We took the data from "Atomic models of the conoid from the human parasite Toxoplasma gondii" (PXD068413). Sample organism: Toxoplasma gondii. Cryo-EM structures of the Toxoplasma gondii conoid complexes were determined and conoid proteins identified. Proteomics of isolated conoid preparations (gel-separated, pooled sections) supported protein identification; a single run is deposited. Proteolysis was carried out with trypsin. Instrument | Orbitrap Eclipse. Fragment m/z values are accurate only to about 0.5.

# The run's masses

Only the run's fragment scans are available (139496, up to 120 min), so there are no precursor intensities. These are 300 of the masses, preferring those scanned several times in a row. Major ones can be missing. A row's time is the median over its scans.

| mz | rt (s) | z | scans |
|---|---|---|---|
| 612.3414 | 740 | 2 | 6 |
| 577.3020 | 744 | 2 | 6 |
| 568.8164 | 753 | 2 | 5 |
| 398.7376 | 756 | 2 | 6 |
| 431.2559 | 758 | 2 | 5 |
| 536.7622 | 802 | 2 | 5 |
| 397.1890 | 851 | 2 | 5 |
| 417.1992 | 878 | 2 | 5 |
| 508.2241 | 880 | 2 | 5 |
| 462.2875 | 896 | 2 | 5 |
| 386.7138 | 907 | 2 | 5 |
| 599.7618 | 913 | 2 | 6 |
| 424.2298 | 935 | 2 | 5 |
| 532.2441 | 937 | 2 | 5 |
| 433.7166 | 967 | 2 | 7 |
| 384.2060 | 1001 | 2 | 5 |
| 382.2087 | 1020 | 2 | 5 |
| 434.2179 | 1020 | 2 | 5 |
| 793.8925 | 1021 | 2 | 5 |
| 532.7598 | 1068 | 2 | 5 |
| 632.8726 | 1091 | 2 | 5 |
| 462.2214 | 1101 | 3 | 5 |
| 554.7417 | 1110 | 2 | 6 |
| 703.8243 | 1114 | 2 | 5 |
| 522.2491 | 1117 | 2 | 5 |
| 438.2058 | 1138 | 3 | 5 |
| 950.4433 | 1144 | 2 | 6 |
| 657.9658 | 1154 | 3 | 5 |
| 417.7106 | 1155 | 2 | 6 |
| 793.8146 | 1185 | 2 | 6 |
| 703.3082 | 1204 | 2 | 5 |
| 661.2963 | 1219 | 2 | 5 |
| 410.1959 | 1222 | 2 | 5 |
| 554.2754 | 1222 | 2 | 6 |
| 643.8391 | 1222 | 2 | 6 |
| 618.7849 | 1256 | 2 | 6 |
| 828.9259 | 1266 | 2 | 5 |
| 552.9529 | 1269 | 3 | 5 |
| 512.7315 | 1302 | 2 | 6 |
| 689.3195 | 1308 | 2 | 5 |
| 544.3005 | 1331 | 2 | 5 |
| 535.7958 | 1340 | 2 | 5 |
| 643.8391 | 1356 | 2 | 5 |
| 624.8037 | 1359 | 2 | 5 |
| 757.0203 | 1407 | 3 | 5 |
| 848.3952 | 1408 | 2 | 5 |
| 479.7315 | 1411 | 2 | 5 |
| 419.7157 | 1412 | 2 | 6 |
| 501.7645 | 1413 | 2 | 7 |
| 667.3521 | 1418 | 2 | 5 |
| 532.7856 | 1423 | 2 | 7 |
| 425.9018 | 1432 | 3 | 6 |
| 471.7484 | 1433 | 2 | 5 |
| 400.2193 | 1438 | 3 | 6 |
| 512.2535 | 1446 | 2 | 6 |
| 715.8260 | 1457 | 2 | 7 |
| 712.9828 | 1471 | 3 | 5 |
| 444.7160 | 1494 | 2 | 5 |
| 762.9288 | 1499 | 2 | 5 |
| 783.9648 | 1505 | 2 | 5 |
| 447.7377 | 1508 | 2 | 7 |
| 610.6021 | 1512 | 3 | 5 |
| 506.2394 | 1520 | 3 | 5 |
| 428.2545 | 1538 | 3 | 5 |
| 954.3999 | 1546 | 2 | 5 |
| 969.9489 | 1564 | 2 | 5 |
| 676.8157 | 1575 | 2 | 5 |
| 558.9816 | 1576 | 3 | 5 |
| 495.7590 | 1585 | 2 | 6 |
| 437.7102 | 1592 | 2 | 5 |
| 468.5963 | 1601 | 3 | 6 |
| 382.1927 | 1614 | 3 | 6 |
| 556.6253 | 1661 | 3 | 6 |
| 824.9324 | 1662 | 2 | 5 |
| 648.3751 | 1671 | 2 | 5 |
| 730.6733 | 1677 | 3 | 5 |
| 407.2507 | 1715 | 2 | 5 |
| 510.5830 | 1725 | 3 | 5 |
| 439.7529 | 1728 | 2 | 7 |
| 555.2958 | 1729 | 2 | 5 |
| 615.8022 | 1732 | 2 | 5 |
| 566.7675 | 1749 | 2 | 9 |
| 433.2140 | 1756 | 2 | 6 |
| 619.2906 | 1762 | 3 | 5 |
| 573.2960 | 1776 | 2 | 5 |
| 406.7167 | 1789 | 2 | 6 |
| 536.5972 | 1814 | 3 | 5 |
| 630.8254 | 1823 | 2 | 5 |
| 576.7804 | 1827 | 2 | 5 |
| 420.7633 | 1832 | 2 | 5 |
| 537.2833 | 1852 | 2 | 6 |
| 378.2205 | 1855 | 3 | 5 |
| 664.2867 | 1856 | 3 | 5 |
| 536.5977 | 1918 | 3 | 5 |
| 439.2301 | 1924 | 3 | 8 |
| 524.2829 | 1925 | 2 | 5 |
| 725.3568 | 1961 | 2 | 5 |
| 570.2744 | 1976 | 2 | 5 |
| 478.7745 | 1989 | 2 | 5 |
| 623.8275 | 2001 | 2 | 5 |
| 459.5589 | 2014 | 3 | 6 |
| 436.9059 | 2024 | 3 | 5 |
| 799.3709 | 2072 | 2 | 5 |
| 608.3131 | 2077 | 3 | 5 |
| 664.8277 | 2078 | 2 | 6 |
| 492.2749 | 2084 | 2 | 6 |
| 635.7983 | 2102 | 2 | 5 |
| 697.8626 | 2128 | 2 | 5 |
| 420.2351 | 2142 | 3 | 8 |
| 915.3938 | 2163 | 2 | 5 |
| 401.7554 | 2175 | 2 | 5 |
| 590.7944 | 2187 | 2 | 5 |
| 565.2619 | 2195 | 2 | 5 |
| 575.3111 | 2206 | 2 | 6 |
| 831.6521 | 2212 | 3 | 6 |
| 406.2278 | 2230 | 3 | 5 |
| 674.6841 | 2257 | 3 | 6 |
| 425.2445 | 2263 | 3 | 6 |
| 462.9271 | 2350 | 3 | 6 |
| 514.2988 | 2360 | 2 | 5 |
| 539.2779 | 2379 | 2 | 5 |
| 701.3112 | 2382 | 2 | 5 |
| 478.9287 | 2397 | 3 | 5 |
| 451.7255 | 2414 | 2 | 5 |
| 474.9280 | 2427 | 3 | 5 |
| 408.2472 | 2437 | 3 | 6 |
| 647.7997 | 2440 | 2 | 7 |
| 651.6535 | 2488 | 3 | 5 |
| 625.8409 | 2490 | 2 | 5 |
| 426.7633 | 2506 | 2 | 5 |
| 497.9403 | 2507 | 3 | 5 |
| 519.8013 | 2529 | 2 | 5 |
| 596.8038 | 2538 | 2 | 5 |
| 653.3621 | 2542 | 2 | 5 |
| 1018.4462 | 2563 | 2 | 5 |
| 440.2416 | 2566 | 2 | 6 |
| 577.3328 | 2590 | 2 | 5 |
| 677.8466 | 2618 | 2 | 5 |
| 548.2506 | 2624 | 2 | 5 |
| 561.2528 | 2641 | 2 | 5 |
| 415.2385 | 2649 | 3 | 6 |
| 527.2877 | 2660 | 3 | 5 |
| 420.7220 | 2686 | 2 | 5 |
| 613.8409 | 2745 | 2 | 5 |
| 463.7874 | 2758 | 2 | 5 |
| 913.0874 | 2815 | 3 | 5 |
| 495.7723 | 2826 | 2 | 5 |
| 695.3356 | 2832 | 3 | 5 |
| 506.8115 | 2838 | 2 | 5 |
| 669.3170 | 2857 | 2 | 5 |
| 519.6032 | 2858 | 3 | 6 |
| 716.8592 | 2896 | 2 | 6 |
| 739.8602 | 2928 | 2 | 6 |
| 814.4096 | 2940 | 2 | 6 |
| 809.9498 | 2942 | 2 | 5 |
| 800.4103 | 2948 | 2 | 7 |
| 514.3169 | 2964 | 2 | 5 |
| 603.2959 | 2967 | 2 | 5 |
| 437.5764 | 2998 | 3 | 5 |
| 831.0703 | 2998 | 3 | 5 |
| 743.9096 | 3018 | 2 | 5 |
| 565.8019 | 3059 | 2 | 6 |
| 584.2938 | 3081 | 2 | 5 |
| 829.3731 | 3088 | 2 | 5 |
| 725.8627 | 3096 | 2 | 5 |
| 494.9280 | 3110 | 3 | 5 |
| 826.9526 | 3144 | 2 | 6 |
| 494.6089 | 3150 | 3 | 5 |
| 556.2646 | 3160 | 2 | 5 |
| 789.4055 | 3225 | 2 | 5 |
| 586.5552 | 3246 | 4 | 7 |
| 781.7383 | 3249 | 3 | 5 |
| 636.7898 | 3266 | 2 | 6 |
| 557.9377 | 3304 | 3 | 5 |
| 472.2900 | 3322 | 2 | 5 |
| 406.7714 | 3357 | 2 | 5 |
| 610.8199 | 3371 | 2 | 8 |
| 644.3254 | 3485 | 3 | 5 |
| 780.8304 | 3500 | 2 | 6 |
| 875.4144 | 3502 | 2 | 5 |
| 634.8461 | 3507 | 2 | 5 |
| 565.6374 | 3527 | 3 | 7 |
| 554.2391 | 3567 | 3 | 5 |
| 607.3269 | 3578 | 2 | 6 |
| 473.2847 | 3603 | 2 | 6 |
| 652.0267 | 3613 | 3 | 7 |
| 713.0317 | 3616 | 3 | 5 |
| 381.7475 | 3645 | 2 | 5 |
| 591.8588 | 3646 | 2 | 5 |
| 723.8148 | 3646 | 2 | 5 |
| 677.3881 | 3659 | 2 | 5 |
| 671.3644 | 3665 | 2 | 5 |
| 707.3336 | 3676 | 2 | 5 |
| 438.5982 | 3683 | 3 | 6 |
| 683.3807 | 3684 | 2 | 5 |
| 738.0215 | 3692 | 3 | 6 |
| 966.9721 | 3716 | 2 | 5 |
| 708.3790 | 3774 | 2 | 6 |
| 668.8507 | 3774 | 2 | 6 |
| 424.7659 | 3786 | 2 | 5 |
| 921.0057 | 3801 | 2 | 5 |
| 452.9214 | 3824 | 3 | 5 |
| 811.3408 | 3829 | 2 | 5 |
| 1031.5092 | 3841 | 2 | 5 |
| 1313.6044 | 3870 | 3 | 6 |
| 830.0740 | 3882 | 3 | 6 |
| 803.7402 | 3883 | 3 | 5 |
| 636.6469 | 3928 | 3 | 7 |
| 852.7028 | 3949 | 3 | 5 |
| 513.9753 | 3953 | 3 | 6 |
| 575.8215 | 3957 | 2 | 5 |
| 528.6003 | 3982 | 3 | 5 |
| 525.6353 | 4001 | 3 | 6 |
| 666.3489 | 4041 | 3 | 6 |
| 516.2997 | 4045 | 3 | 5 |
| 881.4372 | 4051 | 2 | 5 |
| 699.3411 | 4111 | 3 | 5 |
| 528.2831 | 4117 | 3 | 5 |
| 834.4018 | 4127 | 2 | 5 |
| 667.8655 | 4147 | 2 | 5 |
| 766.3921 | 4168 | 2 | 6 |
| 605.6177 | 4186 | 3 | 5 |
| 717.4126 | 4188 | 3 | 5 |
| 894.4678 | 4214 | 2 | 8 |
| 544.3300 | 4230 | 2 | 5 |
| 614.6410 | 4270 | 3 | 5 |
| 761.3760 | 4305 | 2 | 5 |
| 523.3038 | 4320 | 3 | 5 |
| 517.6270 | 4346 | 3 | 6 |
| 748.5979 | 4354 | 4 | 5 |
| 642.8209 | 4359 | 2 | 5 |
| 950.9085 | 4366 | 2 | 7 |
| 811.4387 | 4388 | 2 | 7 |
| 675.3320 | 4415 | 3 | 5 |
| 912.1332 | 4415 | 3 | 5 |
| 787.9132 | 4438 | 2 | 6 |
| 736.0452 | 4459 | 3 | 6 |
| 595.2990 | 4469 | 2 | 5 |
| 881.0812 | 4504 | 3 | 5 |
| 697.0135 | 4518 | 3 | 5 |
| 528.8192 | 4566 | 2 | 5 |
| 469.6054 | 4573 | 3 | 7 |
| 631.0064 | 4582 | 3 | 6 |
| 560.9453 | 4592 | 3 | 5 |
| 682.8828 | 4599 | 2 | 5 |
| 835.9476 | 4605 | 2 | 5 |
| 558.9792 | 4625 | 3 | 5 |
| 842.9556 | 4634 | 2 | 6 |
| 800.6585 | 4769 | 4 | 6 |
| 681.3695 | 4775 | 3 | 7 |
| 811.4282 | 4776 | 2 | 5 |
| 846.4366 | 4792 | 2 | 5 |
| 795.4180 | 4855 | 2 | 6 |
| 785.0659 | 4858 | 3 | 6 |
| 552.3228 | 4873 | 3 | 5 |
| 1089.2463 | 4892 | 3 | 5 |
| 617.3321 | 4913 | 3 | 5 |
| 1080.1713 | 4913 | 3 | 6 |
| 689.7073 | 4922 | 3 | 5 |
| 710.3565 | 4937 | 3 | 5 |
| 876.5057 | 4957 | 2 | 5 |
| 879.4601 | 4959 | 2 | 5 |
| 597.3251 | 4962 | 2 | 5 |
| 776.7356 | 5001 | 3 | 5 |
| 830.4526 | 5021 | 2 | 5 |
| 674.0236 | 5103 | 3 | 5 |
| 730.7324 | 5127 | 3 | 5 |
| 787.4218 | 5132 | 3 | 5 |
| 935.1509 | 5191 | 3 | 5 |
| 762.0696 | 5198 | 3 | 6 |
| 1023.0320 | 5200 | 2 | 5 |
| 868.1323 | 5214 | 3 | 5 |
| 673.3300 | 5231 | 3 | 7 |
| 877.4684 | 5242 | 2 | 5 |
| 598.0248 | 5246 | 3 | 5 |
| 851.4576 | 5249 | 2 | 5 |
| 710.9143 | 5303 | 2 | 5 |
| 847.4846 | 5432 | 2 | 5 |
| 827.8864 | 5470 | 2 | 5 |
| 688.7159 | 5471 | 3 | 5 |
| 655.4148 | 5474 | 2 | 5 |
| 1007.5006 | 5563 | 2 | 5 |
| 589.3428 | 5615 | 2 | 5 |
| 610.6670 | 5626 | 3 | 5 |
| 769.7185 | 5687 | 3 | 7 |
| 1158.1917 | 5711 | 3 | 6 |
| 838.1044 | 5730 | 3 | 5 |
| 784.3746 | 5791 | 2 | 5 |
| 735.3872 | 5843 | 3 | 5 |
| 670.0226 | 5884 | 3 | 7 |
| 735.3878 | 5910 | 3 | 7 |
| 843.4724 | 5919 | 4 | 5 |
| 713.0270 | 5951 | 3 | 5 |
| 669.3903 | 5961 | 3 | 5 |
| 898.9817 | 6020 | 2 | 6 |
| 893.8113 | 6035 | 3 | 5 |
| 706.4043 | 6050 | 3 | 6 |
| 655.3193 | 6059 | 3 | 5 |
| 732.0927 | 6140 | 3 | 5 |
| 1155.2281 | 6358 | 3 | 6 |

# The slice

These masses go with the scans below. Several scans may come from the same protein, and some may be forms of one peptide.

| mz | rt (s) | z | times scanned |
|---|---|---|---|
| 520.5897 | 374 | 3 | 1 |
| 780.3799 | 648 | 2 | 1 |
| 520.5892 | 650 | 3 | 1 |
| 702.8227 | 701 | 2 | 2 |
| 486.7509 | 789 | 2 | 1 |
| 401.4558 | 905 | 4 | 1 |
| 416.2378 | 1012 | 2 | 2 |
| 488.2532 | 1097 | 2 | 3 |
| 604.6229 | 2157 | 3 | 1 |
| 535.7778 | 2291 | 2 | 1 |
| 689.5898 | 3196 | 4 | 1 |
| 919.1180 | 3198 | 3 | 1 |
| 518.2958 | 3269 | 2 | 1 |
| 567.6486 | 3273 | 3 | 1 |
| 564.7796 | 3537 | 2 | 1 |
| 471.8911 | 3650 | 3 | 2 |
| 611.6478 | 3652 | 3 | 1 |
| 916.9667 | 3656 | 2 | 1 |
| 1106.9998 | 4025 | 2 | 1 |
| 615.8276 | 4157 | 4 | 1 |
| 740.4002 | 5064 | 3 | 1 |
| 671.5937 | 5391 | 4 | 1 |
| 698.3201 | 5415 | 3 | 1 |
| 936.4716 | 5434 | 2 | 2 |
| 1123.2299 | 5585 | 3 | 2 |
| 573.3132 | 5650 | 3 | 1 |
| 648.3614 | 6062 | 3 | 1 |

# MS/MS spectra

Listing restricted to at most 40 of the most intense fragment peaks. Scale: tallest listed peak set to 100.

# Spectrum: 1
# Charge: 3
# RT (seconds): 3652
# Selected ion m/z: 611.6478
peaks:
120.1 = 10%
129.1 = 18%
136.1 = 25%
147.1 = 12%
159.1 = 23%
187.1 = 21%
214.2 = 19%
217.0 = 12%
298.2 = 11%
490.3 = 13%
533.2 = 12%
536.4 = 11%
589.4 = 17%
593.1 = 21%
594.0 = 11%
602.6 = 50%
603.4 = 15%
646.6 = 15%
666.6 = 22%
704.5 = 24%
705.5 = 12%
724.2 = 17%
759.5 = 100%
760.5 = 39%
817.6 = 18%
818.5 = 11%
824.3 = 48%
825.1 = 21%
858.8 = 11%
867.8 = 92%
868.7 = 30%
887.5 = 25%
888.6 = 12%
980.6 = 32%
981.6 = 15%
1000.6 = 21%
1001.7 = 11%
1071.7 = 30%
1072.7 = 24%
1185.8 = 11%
Best match: VSEADFLALKPEEQEK (0.99)
From: Cyclophilin, putative (TGME49_262520, A0A125YQ35)
Peaks accounted for: 147.1 y1 +K | 533.2 y4 +EQE | 887.5 y7 +KPE | 1000.6 y8 +L | 1071.7 y9 +A | 536.4 y9^2+ | 593.1 y10^2+ +L | 666.6 y11^2+ +F | 724.2 y12^2+ +D | 824.3 y14^2+ +EA | 867.8 y15^2+ +S | 187.1 b2 +VS | 298.2 b3-H2O | 759.5 y6 or y13^2+ | 120.1 immonium F | 888.6 y7 isotope | 1001.7 y8 isotope | 1072.7 y9 isotope

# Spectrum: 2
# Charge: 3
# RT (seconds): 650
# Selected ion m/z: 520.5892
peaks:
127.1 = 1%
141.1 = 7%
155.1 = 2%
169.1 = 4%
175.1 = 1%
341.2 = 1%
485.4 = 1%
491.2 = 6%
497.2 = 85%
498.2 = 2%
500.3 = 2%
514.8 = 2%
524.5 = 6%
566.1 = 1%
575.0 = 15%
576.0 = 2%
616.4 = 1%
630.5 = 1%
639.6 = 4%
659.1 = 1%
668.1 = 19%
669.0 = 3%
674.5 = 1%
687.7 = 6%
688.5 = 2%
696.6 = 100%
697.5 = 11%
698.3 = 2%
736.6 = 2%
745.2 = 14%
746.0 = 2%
Best match: APGGETGQQTGTSGRR (0.99)
From: Rhoptry kinase family protein ROP39 (TGRH88_068790, A0A7J6K2L2)
Peaks accounted for: 524.5 y10^2+ | 575.0 y11^2+ +T | 639.6 y12^2+ +E | 668.1 y13^2+ +G | 696.6 y14^2+ +G | 745.2 y15^2+ +P | 497.2 y15^3+ | 169.1 b2 +AP | 141.1 a2 | 514.8 prec-H2O^3+

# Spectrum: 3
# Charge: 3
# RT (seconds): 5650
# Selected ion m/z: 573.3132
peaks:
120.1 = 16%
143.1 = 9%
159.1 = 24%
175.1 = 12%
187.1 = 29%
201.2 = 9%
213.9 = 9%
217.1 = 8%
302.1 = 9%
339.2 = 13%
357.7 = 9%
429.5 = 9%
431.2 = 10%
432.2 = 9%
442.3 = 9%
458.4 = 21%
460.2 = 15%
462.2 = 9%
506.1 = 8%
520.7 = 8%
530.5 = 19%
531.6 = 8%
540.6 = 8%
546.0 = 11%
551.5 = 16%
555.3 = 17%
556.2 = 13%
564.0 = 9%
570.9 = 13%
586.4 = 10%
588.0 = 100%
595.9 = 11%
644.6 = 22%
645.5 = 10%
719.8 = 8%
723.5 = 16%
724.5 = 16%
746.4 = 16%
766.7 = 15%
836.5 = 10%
Best match: DADELPQLIHALVQR (0.99)
From: Transmembrane protein (TGME49_285830, S8FBN3)
Peaks accounted for: 175.1 y1 +R | 586.4 y5 | 723.5 y6 +H | 836.5 y7 +I | 588.0 y10^2+ +PQL | 644.6 y11^2+ +L | 766.7 y13^2+ +DE | 187.1 b2 +DA | 302.1 b3 +D | 431.2 b4 +E | 159.1 a2

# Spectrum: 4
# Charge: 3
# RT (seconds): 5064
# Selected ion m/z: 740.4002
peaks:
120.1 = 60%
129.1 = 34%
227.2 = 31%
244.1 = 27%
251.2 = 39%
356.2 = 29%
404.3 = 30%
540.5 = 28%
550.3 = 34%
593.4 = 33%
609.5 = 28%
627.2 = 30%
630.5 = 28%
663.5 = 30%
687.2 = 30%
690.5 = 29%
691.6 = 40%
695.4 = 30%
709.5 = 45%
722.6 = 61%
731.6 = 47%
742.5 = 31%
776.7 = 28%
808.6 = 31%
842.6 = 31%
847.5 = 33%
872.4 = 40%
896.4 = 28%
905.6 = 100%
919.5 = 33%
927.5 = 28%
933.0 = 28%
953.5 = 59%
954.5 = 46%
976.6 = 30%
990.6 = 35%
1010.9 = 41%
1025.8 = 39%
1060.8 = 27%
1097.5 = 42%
Best match: VAALGRPDETSFQALLFAANK (0.90)
From: Transmembrane protein (TGME49_285830, S8FBN3)
Peaks accounted for: 550.3 y5 | 663.5 y6 +L | 776.7 y7 +L | 847.5 y8 +A | 933.0 y17^2+ | 1060.8 y20^2+ +AAL | 1097.5 b11 | 687.2 b13^2+ +FQ | 722.6 b14^2+ +A | 129.1 y1-H2O | 244.1 y2-NH3 | 540.5 b11-H2O^2+ or a6 | 120.1 immonium F

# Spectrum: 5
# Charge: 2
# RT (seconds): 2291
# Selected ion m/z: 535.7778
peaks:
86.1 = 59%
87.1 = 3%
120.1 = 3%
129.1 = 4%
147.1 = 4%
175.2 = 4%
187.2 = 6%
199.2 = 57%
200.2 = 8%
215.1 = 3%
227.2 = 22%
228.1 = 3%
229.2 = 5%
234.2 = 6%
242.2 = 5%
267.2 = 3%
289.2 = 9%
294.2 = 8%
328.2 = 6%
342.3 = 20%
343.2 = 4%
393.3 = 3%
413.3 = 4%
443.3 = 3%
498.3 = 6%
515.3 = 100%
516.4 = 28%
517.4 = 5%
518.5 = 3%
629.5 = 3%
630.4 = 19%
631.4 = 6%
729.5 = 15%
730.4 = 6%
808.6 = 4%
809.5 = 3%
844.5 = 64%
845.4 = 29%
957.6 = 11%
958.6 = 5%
Best match: LLDVDPENR (0.99)
From: Rhoptry kinase family protein ROP39 (TGRH88_068790, A0A7J6K2L2)
Peaks accounted for: 175.2 y1 +R | 289.2 y2 +N | 515.3 y4 +PE | 630.4 y5 +D | 729.5 y6 +V | 844.5 y7 +D | 957.6 y8 +L | 227.2 b2 +LL | 342.3 b3 +D | 498.3 y4-NH3 | 199.2 a2 | 516.4 y4 isotope | 631.4 y5 isotope | 730.4 y6 isotope | 845.4 y7 isotope | 958.6 y8 isotope

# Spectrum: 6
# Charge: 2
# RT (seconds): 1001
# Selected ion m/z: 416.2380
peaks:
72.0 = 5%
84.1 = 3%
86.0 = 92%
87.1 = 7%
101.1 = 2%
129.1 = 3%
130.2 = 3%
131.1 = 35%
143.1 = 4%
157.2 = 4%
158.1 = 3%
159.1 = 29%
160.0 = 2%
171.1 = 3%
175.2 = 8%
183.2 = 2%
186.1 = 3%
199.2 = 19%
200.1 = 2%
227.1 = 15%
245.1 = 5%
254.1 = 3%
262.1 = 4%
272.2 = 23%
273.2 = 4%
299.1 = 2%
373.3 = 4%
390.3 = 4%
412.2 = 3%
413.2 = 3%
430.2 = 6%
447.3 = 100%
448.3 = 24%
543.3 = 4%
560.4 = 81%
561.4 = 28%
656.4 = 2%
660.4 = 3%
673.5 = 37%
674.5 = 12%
Best match: SALLGQSR (0.99)
From: Rhoptry kinase family protein ROP39 (TGRH88_068790, A0A7J6K2L2)
Peaks accounted for: 175.2 y1 +R | 262.1 y2 +S | 390.3 y3 +Q | 447.3 y4 +G | 560.4 y5 +L | 673.5 y6 +L | 159.1 b2 +SA | 272.2 b3 +L | 157.2 y1-H2O | 245.1 y2-NH3 | 430.2 y4-NH3 | 543.3 y5-NH3 | 656.4 y6-NH3 | 254.1 b3-H2O | 131.1 a2 | 86.0 immonium L/I | 448.3 y4 isotope | 561.4 y5 isotope | 674.5 y6 isotope

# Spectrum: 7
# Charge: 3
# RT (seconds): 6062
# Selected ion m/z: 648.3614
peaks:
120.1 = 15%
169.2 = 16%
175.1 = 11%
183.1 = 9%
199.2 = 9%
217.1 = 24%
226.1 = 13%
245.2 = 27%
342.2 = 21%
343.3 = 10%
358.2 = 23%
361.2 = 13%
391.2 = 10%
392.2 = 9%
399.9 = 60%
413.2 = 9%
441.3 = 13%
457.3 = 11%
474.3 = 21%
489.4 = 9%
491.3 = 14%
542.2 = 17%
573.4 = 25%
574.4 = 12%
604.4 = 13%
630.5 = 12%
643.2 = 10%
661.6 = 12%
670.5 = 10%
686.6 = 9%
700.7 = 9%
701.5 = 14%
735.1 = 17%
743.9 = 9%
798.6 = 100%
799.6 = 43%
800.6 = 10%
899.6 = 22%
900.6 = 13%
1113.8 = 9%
Best match: IMLVFPEDVTPQVLVSR (0.99)
From: Rhoptry kinase family protein ROP39 (TGRH88_068790, A0A7J6K2L2)
Peaks accounted for: 175.1 y1 +R | 361.2 y3 +VS | 474.3 y4 +L | 573.4 y5 +V | 701.5 y6 +Q | 798.6 y7 +P | 399.9 y7^2+ | 899.6 y8 +T | 1113.8 y10 +DV | 670.5 y12^2+ +PE | 743.9 y13^2+ +F | 245.2 b2 +IM | 358.2 b3 +L | 457.3 b4 +V | 604.4 b5 +F | 441.3 y8-H2O^2+ | 661.6 y12-H2O^2+ | 217.1 a2 | 120.1 immonium F | 574.4 y5 isotope | 799.6 y7 isotope | 900.6 y8 isotope

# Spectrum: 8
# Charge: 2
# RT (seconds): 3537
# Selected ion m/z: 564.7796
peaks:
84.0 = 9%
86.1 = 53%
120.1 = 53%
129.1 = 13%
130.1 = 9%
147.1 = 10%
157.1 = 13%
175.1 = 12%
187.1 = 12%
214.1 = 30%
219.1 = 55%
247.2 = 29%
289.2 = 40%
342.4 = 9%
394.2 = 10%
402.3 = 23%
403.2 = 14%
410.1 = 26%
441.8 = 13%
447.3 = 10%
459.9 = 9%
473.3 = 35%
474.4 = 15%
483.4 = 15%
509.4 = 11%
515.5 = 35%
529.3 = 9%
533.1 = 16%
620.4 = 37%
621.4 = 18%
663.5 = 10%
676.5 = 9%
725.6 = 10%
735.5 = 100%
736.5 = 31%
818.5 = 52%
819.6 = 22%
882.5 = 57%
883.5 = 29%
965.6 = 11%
Best match: VFM[Oxidation]DFALGGR (0.99)
From: Cyclophilin, putative (TGME49_262520, A0A125YQ35)
Peaks accounted for: 175.1 y1 +R | 289.2 y3 +GG | 402.3 y4 +L | 473.3 y5 +A | 620.4 y6 +F | 735.5 y7 +D | 882.5 y8 +M[Oxidation] | 441.8 y8^2+ | 515.5 y9^2+ +F | 247.2 b2 +VF | 394.2 b3 +M[Oxidation] | 157.1 y1-H2O | 214.1 y2-H2O | 219.1 a2 | 86.1 immonium L/I | 120.1 immonium F | 474.4 y5 isotope | 621.4 y6 isotope | 736.5 y7 isotope | 883.5 y8 isotope

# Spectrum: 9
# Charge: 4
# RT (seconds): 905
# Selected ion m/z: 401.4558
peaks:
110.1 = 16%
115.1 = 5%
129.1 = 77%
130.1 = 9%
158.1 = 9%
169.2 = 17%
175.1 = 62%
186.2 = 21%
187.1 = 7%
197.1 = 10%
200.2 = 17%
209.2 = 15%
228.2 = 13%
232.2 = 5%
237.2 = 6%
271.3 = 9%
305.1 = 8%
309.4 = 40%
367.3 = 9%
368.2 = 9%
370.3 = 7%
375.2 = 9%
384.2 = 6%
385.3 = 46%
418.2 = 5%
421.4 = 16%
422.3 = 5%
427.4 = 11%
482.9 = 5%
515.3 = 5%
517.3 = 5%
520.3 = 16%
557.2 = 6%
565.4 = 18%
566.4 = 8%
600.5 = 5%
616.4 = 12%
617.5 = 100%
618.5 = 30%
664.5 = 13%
Best match: EEGRREPQM[Oxidation]VSLR (0.90)
From: Rhoptry kinase family protein ROP39 (TGRH88_068790, A0A7J6K2L2)
Peaks accounted for: 175.1 y1 +R | 565.4 b9^2+ | 158.1 y1-NH3 | 370.3 b6-H2O^2+ | 482.9 b8-H2O^2+ | 375.2 y3 or y6^2+

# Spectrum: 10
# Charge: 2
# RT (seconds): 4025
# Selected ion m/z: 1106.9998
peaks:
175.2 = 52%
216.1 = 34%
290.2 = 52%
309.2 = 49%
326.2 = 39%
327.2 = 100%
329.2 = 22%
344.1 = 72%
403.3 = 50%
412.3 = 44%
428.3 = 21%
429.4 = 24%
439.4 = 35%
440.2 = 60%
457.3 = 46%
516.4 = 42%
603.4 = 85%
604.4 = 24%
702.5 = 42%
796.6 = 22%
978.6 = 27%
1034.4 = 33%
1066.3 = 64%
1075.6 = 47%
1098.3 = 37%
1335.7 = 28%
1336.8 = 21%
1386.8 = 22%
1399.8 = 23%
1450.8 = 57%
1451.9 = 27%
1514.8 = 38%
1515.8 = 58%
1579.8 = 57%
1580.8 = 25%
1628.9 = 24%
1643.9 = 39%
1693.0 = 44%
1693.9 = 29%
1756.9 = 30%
Best match: QSQILEDC[Carbamidomethyl]NM[Oxidation]EM[Oxidation]VSLLDR (0.99)
From: Rhoptry kinase family protein ROP39 (TGRH88_068790, A0A7J6K2L2)
Peaks accounted for: 175.2 y1 +R | 290.2 y2 +D | 403.3 y3 +L | 516.4 y4 +L | 603.4 y5 +S | 702.5 y6 +V | 978.6 y8 +EM[Oxidation] | 1399.8 y11 +C[Carbamidomethyl]NM[Oxidation] | 1514.8 y12 +D | 1643.9 y13 +E | 1756.9 y14 +L | 216.1 b2 +QS | 344.1 b3 +Q | 457.3 b4 +I | 326.2 b3-H2O | 327.2 b3-NH3 | 439.4 b4-H2O | 440.2 b4-NH3 | 796.6 b7-H2O | 429.4 a4 | 1098.3 prec-H2O^2+ | 604.4 y5 isotope

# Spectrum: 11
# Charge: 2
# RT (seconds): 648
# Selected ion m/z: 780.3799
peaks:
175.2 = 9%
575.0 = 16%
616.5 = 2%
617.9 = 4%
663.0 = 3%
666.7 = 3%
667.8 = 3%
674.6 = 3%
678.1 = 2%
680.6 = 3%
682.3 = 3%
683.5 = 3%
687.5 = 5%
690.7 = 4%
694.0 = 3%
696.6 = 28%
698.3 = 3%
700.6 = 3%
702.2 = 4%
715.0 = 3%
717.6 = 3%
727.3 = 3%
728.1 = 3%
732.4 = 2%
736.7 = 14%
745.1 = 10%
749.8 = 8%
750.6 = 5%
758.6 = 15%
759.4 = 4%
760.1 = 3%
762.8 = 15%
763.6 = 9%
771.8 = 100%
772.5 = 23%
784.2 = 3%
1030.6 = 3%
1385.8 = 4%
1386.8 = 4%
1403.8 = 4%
The same neutral mass as scan 2, in a different charge state and at about the same time. The peaks in common include scan 2's y11^2+, y14^2+ and y15^2+.
Best match: APGGETGQQTGTSGRR (0.90)
From: Rhoptry kinase family protein ROP39 (TGRH88_068790, A0A7J6K2L2)
Peaks accounted for: 175.2 y1 +R | 575.0 y11^2+ | 696.6 y14^2+ +GGE | 745.1 y15^2+ +P | 698.3 b8 | 1385.8 b15 | 616.5 y6-NH3 | 717.6 y7-NH3 | 1030.6 y10-NH3 | 687.5 y14-H2O^2+ | 771.8 prec-H2O^2+ | 1386.8 b15 isotope

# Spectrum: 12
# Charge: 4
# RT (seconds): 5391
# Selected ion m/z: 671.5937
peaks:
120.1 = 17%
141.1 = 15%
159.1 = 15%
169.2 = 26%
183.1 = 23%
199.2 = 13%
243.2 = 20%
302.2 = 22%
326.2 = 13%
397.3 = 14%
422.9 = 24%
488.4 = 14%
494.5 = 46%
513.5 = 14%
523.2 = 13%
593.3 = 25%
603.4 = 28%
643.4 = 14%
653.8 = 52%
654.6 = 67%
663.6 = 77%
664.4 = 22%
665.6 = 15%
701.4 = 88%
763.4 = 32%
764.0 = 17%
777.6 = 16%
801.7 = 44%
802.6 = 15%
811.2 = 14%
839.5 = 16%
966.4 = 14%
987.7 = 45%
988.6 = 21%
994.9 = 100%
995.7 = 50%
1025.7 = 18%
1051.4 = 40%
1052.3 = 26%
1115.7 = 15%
Best match: APIDWIGC[Carbamidomethyl]DNPRVESEIKDLISR (0.90)
From: Rhoptry kinase family protein ROP39 (TGRH88_068790, A0A7J6K2L2)
Peaks accounted for: 488.4 y4 | 603.4 y5 +D | 302.2 y5^2+ | 422.9 y7^2+ +IK | 966.4 y16^2+ | 994.9 y17^2+ +G | 663.6 y17^3+ | 1051.4 y18^2+ +I | 701.4 y18^3+ | 763.4 y19^3+ +W | 801.7 y20^3+ +D | 169.2 b2 +AP | 397.3 b4 +ID | 199.2 b4^2+ | 141.1 a2 | 159.1 immonium W

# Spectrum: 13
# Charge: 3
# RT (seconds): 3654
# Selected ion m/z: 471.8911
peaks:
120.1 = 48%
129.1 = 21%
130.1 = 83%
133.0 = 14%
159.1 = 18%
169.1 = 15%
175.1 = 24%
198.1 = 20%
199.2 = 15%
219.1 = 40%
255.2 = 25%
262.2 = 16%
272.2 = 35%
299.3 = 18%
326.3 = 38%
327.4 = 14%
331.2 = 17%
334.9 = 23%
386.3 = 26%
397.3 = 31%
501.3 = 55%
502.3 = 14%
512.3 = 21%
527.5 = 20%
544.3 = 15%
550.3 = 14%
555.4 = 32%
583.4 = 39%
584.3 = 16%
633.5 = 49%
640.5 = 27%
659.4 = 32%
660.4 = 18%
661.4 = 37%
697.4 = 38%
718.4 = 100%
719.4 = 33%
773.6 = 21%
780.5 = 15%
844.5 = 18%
Relative to scan 12, this peptide measures about 1269.69 Da lighter. Shared peaks include that scan's b2 and b4. Moved by the same mass, divided by the ion's charge: scan 12's y16^2+ to 331.2 (y5^2+ here).
Best match: APIDWIGC[Carbamidomethyl]DNPR (0.99)
From: Rhoptry kinase family protein ROP39 (TGRH88_068790, A0A7J6K2L2)
Peaks accounted for: 175.1 y1 +R | 272.2 y2 +P | 386.3 y3 +N | 501.3 y4 +D | 661.4 y5 +C[Carbamidomethyl] | 331.2 y5^2+ | 718.4 y6 +G | 169.1 b2 +AP | 397.3 b4 +ID | 583.4 b5 +W | 255.2 y2-NH3 | 159.1 immonium W | 502.3 y4 isotope | 584.3 b5 isotope | 719.4 y6 isotope

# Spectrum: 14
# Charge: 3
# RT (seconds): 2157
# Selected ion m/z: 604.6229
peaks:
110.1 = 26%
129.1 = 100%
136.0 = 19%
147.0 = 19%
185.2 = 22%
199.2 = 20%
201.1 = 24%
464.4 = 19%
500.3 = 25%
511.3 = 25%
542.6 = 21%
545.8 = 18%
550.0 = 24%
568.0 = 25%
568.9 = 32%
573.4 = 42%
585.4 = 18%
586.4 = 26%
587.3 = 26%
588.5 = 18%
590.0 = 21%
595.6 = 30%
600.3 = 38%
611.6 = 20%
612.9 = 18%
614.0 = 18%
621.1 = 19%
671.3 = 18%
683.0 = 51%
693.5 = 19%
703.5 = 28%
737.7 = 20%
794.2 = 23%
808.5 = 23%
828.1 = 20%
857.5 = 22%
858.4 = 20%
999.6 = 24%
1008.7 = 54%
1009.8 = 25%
Best match: EALEEAAVAAGEGHSGASR (0.99)
From: Transmembrane protein (TGME49_285830, S8FBN3)
Peaks accounted for: 671.3 y7 | 857.5 y9 +GE | 999.6 y11 +AA | 550.0 y12^2+ +V | 585.4 y13^2+ +A | 621.1 y14^2+ +A | 201.1 b2 +EA | 500.3 y11^2+ or y16^3+ | 110.1 immonium H

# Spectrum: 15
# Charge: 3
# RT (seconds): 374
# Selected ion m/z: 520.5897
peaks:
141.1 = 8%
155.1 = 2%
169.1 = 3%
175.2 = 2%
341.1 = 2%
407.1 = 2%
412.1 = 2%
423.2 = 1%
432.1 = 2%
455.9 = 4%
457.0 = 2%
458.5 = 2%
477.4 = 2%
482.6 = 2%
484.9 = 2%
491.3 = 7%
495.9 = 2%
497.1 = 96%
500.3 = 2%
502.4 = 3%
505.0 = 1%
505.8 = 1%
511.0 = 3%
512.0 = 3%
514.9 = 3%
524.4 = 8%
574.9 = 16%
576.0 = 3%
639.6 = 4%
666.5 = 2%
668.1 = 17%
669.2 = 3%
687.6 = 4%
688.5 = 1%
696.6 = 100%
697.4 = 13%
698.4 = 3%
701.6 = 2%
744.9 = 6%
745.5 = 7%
Same precursor as scan 2, but 5 min earlier. The peaks in common include that scan's b2, y10^2+, y11^2+, y12^2+, y13^2+, y14^2+, y15^2+ and y15^3+.
Best match: APGGETGQQTGTSGRR (0.99)
From: Rhoptry kinase family protein ROP39 (TGRH88_068790, A0A7J6K2L2)
Peaks accounted for: 432.1 y8^2+ | 495.9 y9^2+ +Q | 524.4 y10^2+ +G | 574.9 y11^2+ +T | 639.6 y12^2+ +E | 668.1 y13^2+ +G | 696.6 y14^2+ +G | 744.9 y15^2+ +P | 497.1 y15^3+ | 169.1 b2 +AP | 141.1 a2

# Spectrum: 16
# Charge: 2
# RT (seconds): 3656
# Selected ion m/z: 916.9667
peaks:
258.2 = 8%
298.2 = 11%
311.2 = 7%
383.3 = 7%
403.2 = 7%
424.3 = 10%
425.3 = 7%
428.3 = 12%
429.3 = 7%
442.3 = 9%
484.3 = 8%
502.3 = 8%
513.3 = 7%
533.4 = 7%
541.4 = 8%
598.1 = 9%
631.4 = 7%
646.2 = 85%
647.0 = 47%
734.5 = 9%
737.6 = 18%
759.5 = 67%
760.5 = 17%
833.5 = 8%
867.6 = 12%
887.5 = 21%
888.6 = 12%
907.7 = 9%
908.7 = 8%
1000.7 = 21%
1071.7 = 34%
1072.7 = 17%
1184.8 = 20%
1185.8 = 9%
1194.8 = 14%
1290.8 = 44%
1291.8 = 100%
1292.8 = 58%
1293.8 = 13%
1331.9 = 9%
The same neutral mass as scan 1, in a different charge state and at about the same time. The peaks in common include scan 1's y4, y7, y8, y9 and y15^2+.
Best match: VSEADFLALKPEEQEK (0.99)
From: Cyclophilin, putative (TGME49_262520, A0A125YQ35)
Peaks accounted for: 533.4 y4 | 759.5 y6 +PE | 887.5 y7 +K | 1000.7 y8 +L | 1071.7 y9 +A | 1184.8 y10 +L | 1331.9 y11 +F | 867.6 y15^2+ | 502.3 b5 | 833.5 b8 +FLA | 258.2 y2-H2O | 298.2 b3-H2O | 484.3 b5-H2O | 631.4 b6-H2O | 734.5 a7 | 760.5 y6 isotope | 888.6 y7 isotope | 1072.7 y9 isotope | 1185.8 y10 isotope

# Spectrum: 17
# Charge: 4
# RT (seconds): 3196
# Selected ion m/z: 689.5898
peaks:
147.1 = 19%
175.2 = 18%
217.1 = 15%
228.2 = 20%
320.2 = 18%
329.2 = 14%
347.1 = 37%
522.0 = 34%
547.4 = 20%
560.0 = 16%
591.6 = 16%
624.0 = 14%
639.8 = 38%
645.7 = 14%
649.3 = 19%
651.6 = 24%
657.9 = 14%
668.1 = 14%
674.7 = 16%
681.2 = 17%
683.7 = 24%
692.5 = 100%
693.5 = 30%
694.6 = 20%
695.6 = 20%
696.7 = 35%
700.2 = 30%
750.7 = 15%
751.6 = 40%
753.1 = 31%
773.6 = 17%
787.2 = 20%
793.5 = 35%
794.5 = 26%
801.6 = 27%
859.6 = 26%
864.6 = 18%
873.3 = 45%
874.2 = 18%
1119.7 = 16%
Best match: SSATPGAHTLHGGVDLAGDM[Oxidation]ATPTALYK (0.90)
From: KDEL endoplasmic reticulum proteinretention receptor 2 (KDELR2), putative (TGME49_294040, A0A125YHM7)
Peaks accounted for: 692.5 y6 | 793.5 y7 +T | 864.6 y8 +A | 175.2 b2 +SS | 347.1 b4 +AT | 751.6 b16^2+ | 787.2 b17^2+ +A | 873.3 b19^2+ +GD | 228.2 b3-H2O | 329.2 b4-H2O | 147.1 y1 or a2 | 693.5 y6 isotope

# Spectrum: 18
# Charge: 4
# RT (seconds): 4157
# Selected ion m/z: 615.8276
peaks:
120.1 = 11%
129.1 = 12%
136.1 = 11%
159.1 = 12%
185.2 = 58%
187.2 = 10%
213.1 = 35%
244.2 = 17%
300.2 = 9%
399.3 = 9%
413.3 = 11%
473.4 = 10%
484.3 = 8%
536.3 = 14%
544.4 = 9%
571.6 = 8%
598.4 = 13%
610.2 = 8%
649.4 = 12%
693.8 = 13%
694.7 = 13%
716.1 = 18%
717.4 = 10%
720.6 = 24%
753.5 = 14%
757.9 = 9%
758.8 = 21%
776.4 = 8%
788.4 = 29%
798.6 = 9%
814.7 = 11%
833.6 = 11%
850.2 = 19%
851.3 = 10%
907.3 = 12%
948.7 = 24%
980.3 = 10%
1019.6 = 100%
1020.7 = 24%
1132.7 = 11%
Against scan 1, this peptide measures about 627.36 Da heavier. Recurring here: that scan's b2. Shifted by that mass, divided by the ion's charge: that scan's y9^2+ to 850.2 (y15^2+ here), y11^2+ to 980.3 (y17^2+ here).
Best match: VSEADFLALKPEEQEKLVEASK (0.90)
From: Cyclophilin, putative (TGME49_262520, A0A125YQ35)
Peaks accounted for: 693.8 y12^2+ | 757.9 y13^2+ +K | 814.7 y14^2+ +L | 850.2 y15^2+ +A | 980.3 y17^2+ +FL | 758.8 y20^3+ +EAD | 187.2 b2 +VS | 649.4 b6 | 833.6 b8 +LA | 129.1 y1-H2O | 484.3 b5-H2O | 159.1 a2 | 120.1 immonium F

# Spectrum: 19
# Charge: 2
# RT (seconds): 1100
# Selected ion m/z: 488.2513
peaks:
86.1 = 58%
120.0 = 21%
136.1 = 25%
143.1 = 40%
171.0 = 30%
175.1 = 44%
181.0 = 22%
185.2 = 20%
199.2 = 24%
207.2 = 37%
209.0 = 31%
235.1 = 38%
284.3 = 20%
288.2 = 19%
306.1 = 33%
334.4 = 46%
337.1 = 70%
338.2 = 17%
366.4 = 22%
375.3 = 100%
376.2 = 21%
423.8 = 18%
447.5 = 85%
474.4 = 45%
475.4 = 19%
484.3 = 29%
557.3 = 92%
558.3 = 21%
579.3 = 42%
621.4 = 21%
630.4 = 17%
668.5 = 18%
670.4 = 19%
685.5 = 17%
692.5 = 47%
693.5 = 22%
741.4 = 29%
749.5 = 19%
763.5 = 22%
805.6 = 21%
Best match: EPQM[Oxidation]VSLR (0.99)
From: Rhoptry kinase family protein ROP39 (TGRH88_068790, A0A7J6K2L2)
Peaks accounted for: 175.1 y1 +R | 288.2 y2 +L | 375.3 y3 +S | 474.4 y4 +V | 621.4 y5 +M[Oxidation] | 749.5 y6 +Q | 423.8 y7^2+ +P | 366.4 y6-H2O^2+ | 209.0 b2-H2O | 337.1 b3-H2O | 484.3 b4-H2O | 670.4 b6-H2O | 199.2 a2 | 86.1 immonium L/I | 376.2 y3 isotope | 475.4 y4 isotope

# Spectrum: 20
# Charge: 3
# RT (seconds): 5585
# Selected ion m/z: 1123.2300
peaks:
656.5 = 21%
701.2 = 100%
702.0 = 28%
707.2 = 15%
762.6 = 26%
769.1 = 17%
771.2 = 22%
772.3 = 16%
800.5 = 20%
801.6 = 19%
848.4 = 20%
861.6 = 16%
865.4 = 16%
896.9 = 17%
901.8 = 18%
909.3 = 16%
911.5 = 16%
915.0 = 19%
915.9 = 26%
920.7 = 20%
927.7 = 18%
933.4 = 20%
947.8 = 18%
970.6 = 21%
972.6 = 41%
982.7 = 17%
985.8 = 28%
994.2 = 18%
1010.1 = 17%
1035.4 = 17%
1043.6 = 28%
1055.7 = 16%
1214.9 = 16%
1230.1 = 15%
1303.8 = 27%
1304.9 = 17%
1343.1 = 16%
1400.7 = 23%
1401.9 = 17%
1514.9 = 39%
Best match: EPSVGSPGHFSFLQAVGGVGGPPYAGDGSPLLASR (0.90)
From: Rhoptry kinase family protein ROP39 (TGRH88_068790, A0A7J6K2L2)
Peaks accounted for: 656.5 y6 | 800.5 y8 +GS | 972.6 y10 +GD | 1043.6 y11 +A | 1303.8 y13 +PY | 1400.7 y14 +P | 701.2 y14^2+ | 1514.9 y16 +GG | 848.4 b9 | 927.7 b19^2+ | 1304.9 y13 isotope | 1401.9 y14 isotope

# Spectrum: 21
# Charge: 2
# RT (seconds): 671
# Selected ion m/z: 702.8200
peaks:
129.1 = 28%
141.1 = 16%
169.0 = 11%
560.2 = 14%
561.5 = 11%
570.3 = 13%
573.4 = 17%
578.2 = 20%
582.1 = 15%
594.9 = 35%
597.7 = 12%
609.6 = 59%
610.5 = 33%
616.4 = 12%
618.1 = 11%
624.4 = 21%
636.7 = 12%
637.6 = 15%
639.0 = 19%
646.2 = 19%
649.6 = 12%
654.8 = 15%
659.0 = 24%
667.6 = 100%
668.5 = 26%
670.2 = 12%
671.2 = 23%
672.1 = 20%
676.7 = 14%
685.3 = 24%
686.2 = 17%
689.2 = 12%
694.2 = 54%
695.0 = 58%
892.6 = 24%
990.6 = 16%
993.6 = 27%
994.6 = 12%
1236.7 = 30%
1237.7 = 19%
Best match: APGGETGQQ[Deamidated]TGTSGR (0.50); or APGGETGQ[Deamidated]QTGTSGR (0.45)
The doubt is over which residue is modified.
From: Rhoptry kinase family protein ROP39 (TGRH88_068790, A0A7J6K2L2)
Peaks accounted for (first sequence): 578.2 y6 | 892.6 y9 +GQQ[Deamidated] | 993.6 y10 +T | 1236.7 y13 +GGE | 667.6 y14^2+ +P | 169.0 b2 +AP | 570.3 b7 | 141.1 a2 | 694.2 prec-H2O^2+ | 994.6 y10 isotope | 1237.7 y13 isotope

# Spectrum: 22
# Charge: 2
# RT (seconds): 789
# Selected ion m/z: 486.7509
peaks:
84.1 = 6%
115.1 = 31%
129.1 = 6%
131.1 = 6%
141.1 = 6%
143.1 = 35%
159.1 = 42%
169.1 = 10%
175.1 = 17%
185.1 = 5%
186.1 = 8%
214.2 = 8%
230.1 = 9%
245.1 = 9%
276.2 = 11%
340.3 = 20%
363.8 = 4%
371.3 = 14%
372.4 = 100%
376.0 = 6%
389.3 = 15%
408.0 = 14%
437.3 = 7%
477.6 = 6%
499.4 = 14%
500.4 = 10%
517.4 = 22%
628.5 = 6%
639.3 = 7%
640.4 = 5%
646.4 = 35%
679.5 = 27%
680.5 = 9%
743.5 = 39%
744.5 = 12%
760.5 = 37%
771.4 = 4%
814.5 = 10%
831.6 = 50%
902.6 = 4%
Best match: TGAPM[Oxidation]QPVR (0.99)
From: Cyclophilin, putative (TGME49_262520, A0A125YQ35)
Peaks accounted for: 175.1 y1 +R | 371.3 y3 +PV | 499.4 y4 +Q | 646.4 y5 +M[Oxidation] | 743.5 y6 +P | 372.4 y6^2+ | 814.5 y7 +A | 408.0 y7^2+ | 159.1 b2 +TG | 230.1 b3 +A | 628.5 y5-H2O | 141.1 b2-H2O | 131.1 a2 | 744.5 y6 isotope

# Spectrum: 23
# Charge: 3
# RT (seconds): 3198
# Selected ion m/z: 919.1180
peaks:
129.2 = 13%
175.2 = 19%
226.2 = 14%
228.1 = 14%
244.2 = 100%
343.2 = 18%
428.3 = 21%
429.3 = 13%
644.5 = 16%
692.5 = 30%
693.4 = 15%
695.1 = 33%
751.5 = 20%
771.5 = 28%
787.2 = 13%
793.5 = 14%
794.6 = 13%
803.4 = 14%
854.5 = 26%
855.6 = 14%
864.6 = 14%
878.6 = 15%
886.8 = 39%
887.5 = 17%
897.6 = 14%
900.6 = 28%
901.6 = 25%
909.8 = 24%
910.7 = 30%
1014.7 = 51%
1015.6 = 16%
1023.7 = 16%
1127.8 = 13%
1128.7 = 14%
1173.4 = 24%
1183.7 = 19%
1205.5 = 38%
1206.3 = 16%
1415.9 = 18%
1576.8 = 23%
Same neutral mass as scan 17, at another charge and at about the same time. Recurring here: that scan's b2, b16^2+, b17^2+, y6, y7 and y8.
Best match: SSATPGAHTLHGGVDLAGDM[Oxidation]ATPTALYK (0.90)
From: KDEL endoplasmic reticulum proteinretention receptor 2 (KDELR2), putative (TGME49_294040, A0A125YHM7)
Peaks accounted for: 692.5 y6 | 793.5 y7 +T | 864.6 y8 +A | 1183.7 y11 +GDM[Oxidation] | 771.5 y23^3+ | 1205.5 y24^2+ +P | 175.2 b2 +SS | 695.1 b15^2+ | 751.5 b16^2+ +L | 787.2 b17^2+ +A | 129.2 y1-H2O | 228.1 b3-H2O | 1023.7 b22-H2O^2+ | 693.4 y6 isotope

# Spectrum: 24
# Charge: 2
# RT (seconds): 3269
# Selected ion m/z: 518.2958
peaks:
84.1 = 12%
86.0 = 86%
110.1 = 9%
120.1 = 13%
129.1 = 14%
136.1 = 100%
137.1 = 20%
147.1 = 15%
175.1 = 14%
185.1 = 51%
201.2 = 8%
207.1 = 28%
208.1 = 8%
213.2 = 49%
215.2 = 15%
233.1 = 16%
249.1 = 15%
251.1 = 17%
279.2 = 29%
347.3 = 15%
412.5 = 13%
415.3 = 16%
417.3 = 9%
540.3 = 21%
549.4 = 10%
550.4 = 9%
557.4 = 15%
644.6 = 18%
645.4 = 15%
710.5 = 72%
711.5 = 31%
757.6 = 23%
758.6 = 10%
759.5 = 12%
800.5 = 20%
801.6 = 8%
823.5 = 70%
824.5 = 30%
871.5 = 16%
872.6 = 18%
Best match: VLIGLYSDR (0.99)
From: Cyclophilin, putative (TGME49_262520, A0A125YQ35)
Peaks accounted for: 175.1 y1 +R | 540.3 y4 +YSD | 710.5 y6 +GL | 823.5 y7 +I | 412.5 y7^2+ | 213.2 b2 +VL | 185.1 a2 | 86.0 immonium L/I | 136.1 immonium Y | 711.5 y6 isotope | 824.5 y7 isotope

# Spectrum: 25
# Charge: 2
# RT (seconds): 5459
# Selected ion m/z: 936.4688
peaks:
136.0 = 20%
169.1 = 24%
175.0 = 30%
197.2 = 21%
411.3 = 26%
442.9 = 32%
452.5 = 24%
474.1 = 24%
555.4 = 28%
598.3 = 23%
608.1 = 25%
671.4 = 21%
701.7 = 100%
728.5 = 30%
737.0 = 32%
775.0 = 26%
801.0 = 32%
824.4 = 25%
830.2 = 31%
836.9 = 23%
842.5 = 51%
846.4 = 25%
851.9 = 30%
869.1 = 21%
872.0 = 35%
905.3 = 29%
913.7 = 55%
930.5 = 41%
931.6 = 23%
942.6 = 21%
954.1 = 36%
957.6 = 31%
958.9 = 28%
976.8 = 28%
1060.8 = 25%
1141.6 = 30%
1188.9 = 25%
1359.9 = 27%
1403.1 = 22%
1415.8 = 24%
Best match: GLQDGPPFFANPDLLDR (0.90)
From: Cyclophilin, putative (TGME49_262520, A0A125YQ35)
Peaks accounted for: 175.0 y1 +R | 728.5 y6 | 842.5 y7 +N | 913.7 y8 +A | 1060.8 y9 +F | 701.7 y12^2+ +PPF | 824.4 y7-H2O | 942.6 b9-NH3

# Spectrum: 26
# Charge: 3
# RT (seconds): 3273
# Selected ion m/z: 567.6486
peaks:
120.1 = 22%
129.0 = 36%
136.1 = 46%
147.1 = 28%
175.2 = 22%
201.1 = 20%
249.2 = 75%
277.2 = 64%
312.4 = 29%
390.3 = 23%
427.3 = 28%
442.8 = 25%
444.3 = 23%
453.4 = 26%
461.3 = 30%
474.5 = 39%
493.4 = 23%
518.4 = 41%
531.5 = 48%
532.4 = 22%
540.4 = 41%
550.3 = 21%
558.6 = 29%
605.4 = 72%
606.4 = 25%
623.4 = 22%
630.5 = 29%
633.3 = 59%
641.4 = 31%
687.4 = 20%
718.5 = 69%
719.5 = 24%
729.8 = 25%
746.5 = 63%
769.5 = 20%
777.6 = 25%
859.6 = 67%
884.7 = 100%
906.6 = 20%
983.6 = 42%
Best match: RGVNLTAGDVLSGTGVGK (0.99)
From: Cyclophilin, putative (TGME49_262520, A0A125YQ35)
Peaks accounted for: 147.1 y1 +K | 461.3 y5 | 518.4 y6 +G | 605.4 y7 +S | 718.5 y8 +L | 427.3 b4 | 540.4 b5 +L | 641.4 b6 +T | 769.5 b8 +AG | 884.7 b9 +D | 442.8 b9^2+ | 983.6 b10 +V | 444.3 y5-NH3 | 623.4 b6-H2O | 129.0 a1 or y1-H2O | 606.4 y7 isotope | 719.5 y8 isotope

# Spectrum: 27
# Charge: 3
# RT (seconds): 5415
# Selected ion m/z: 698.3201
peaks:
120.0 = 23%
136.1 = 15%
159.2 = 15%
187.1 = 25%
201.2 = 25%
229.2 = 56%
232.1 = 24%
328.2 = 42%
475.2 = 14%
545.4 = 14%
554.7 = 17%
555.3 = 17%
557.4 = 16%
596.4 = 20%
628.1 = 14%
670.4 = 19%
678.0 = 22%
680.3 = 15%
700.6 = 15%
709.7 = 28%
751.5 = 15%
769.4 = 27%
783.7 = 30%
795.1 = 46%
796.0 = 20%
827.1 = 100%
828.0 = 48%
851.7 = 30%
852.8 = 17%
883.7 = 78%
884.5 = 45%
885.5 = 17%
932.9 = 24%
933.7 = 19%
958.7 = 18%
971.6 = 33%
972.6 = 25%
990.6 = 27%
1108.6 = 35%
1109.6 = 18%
Best match: LDVLSFYM[Oxidation]HSDFFNEGR (0.99)
From: Rhoptry kinase family protein ROP39 (TGRH88_068790, A0A7J6K2L2)
Peaks accounted for: 232.1 y2 +GR | 475.2 y4 +NE | 769.4 y6 +FF | 884.5 y7 +D | 971.6 y8 +S | 1108.6 y9 +H | 554.7 y9^2+ | 709.7 y11^2+ +YM[Oxidation] | 783.7 y12^2+ +F | 827.1 y13^2+ +S | 883.7 y14^2+ +L | 932.9 y15^2+ +V | 990.6 y16^2+ +D | 229.2 b2 +LD | 328.2 b3 +V | 596.4 b10-H2O^2+ | 201.2 a2 | 120.0 immonium F | 136.1 immonium Y | 885.5 y7 isotope | 972.6 y8 isotope | 1109.6 y9 isotope

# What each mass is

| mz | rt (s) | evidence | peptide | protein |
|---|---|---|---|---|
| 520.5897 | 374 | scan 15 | APGGETGQQTGTSGRR | Rhoptry kinase family protein ROP39 (A0A7J6K2L2) |
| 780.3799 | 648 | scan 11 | APGGETGQQTGTSGRR | Rhoptry kinase family protein ROP39 (A0A7J6K2L2) |
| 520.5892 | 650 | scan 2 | APGGETGQQTGTSGRR | Rhoptry kinase family protein ROP39 (A0A7J6K2L2) |
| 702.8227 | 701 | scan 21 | APGGETGQQ[Deamidated]TGTSGR (site uncertain) | Rhoptry kinase family protein ROP39 (A0A7J6K2L2) |
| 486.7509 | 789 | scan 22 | TGAPM[Oxidation]QPVR | Cyclophilin, putative (A0A125YQ35) |
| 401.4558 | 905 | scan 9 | EEGRREPQM[Oxidation]VSLR | Rhoptry kinase family protein ROP39 (A0A7J6K2L2) |
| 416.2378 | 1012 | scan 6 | SALLGQSR | Rhoptry kinase family protein ROP39 (A0A7J6K2L2) |
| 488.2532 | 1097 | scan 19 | EPQM[Oxidation]VSLR | Rhoptry kinase family protein ROP39 (A0A7J6K2L2) |
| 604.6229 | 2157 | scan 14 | EALEEAAVAAGEGHSGASR | Transmembrane protein (S8FBN3) |
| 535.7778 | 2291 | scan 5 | LLDVDPENR | Rhoptry kinase family protein ROP39 (A0A7J6K2L2) |
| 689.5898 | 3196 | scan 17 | SSATPGAHTLHGGVDLAGDM[Oxidation]ATPTALYK | KDEL endoplasmic reticulum proteinretention receptor 2 (KDELR2), putative (A0A125YHM7) |
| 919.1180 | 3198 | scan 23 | SSATPGAHTLHGGVDLAGDM[Oxidation]ATPTALYK | KDEL endoplasmic reticulum proteinretention receptor 2 (KDELR2), putative (A0A125YHM7) |
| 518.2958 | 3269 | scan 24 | VLIGLYSDR | Cyclophilin, putative (A0A125YQ35) |
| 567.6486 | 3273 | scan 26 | RGVNLTAGDVLSGTGVGK | Cyclophilin, putative (A0A125YQ35) |
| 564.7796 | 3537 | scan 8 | VFM[Oxidation]DFALGGR | Cyclophilin, putative (A0A125YQ35) |
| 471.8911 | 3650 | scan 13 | APIDWIGC[Carbamidomethyl]DNPR | Rhoptry kinase family protein ROP39 (A0A7J6K2L2) |
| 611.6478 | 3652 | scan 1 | VSEADFLALKPEEQEK | Cyclophilin, putative (A0A125YQ35) |
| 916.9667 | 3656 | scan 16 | VSEADFLALKPEEQEK | Cyclophilin, putative (A0A125YQ35) |
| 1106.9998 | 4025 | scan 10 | QSQILEDC[Carbamidomethyl]NM[Oxidation]EM[Oxidation]VSLLDR | Rhoptry kinase family protein ROP39 (A0A7J6K2L2) |
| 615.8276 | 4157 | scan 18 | VSEADFLALKPEEQEKLVEASK | Cyclophilin, putative (A0A125YQ35) |
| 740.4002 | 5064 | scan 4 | VAALGRPDETSFQALLFAANK | Transmembrane protein (S8FBN3) |
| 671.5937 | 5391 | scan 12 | APIDWIGC[Carbamidomethyl]DNPRVESEIKDLISR | Rhoptry kinase family protein ROP39 (A0A7J6K2L2) |
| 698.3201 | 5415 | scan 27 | LDVLSFYM[Oxidation]HSDFFNEGR | Rhoptry kinase family protein ROP39 (A0A7J6K2L2) |
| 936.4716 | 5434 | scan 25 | GLQDGPPFFANPDLLDR | Cyclophilin, putative (A0A125YQ35) |
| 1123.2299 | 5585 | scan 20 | EPSVGSPGHFSFLQAVGGVGGPPYAGDGSPLLASR | Rhoptry kinase family protein ROP39 (A0A7J6K2L2) |
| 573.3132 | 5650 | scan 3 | DADELPQLIHALVQR | Transmembrane protein (S8FBN3) |
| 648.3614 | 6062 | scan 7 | IMLVFPEDVTPQVLVSR | Rhoptry kinase family protein ROP39 (A0A7J6K2L2) |

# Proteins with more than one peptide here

- Scans 1, 8, 16, 18, 22, 24, 25 and 26: 7 peptides of Cyclophilin, putative (TGME49_262520, A0A125YQ35). These scans cover residues 93-102, 107-115, 149-166, 241-249, 258-274 and 280-301 of its 311 residues.
- Scans 2, 5, 6, 7, 9, 10, 11, 12, 13, 15, 19, 20, 21 and 27: 12 peptides of Rhoptry kinase family protein ROP39 (TGRH88_068790, A0A7J6K2L2). These scans cover residues 95-129, 160-177, 245-260, 271-283, 314-330, 346-353 and 518-566 of its 588 residues.
- Scans 3, 4 and 14: 3 peptides of Transmembrane protein (TGME49_285830, S8FBN3). These scans cover residues 1351-1369, 1534-1548 and 2368-2388 of its 3329 residues.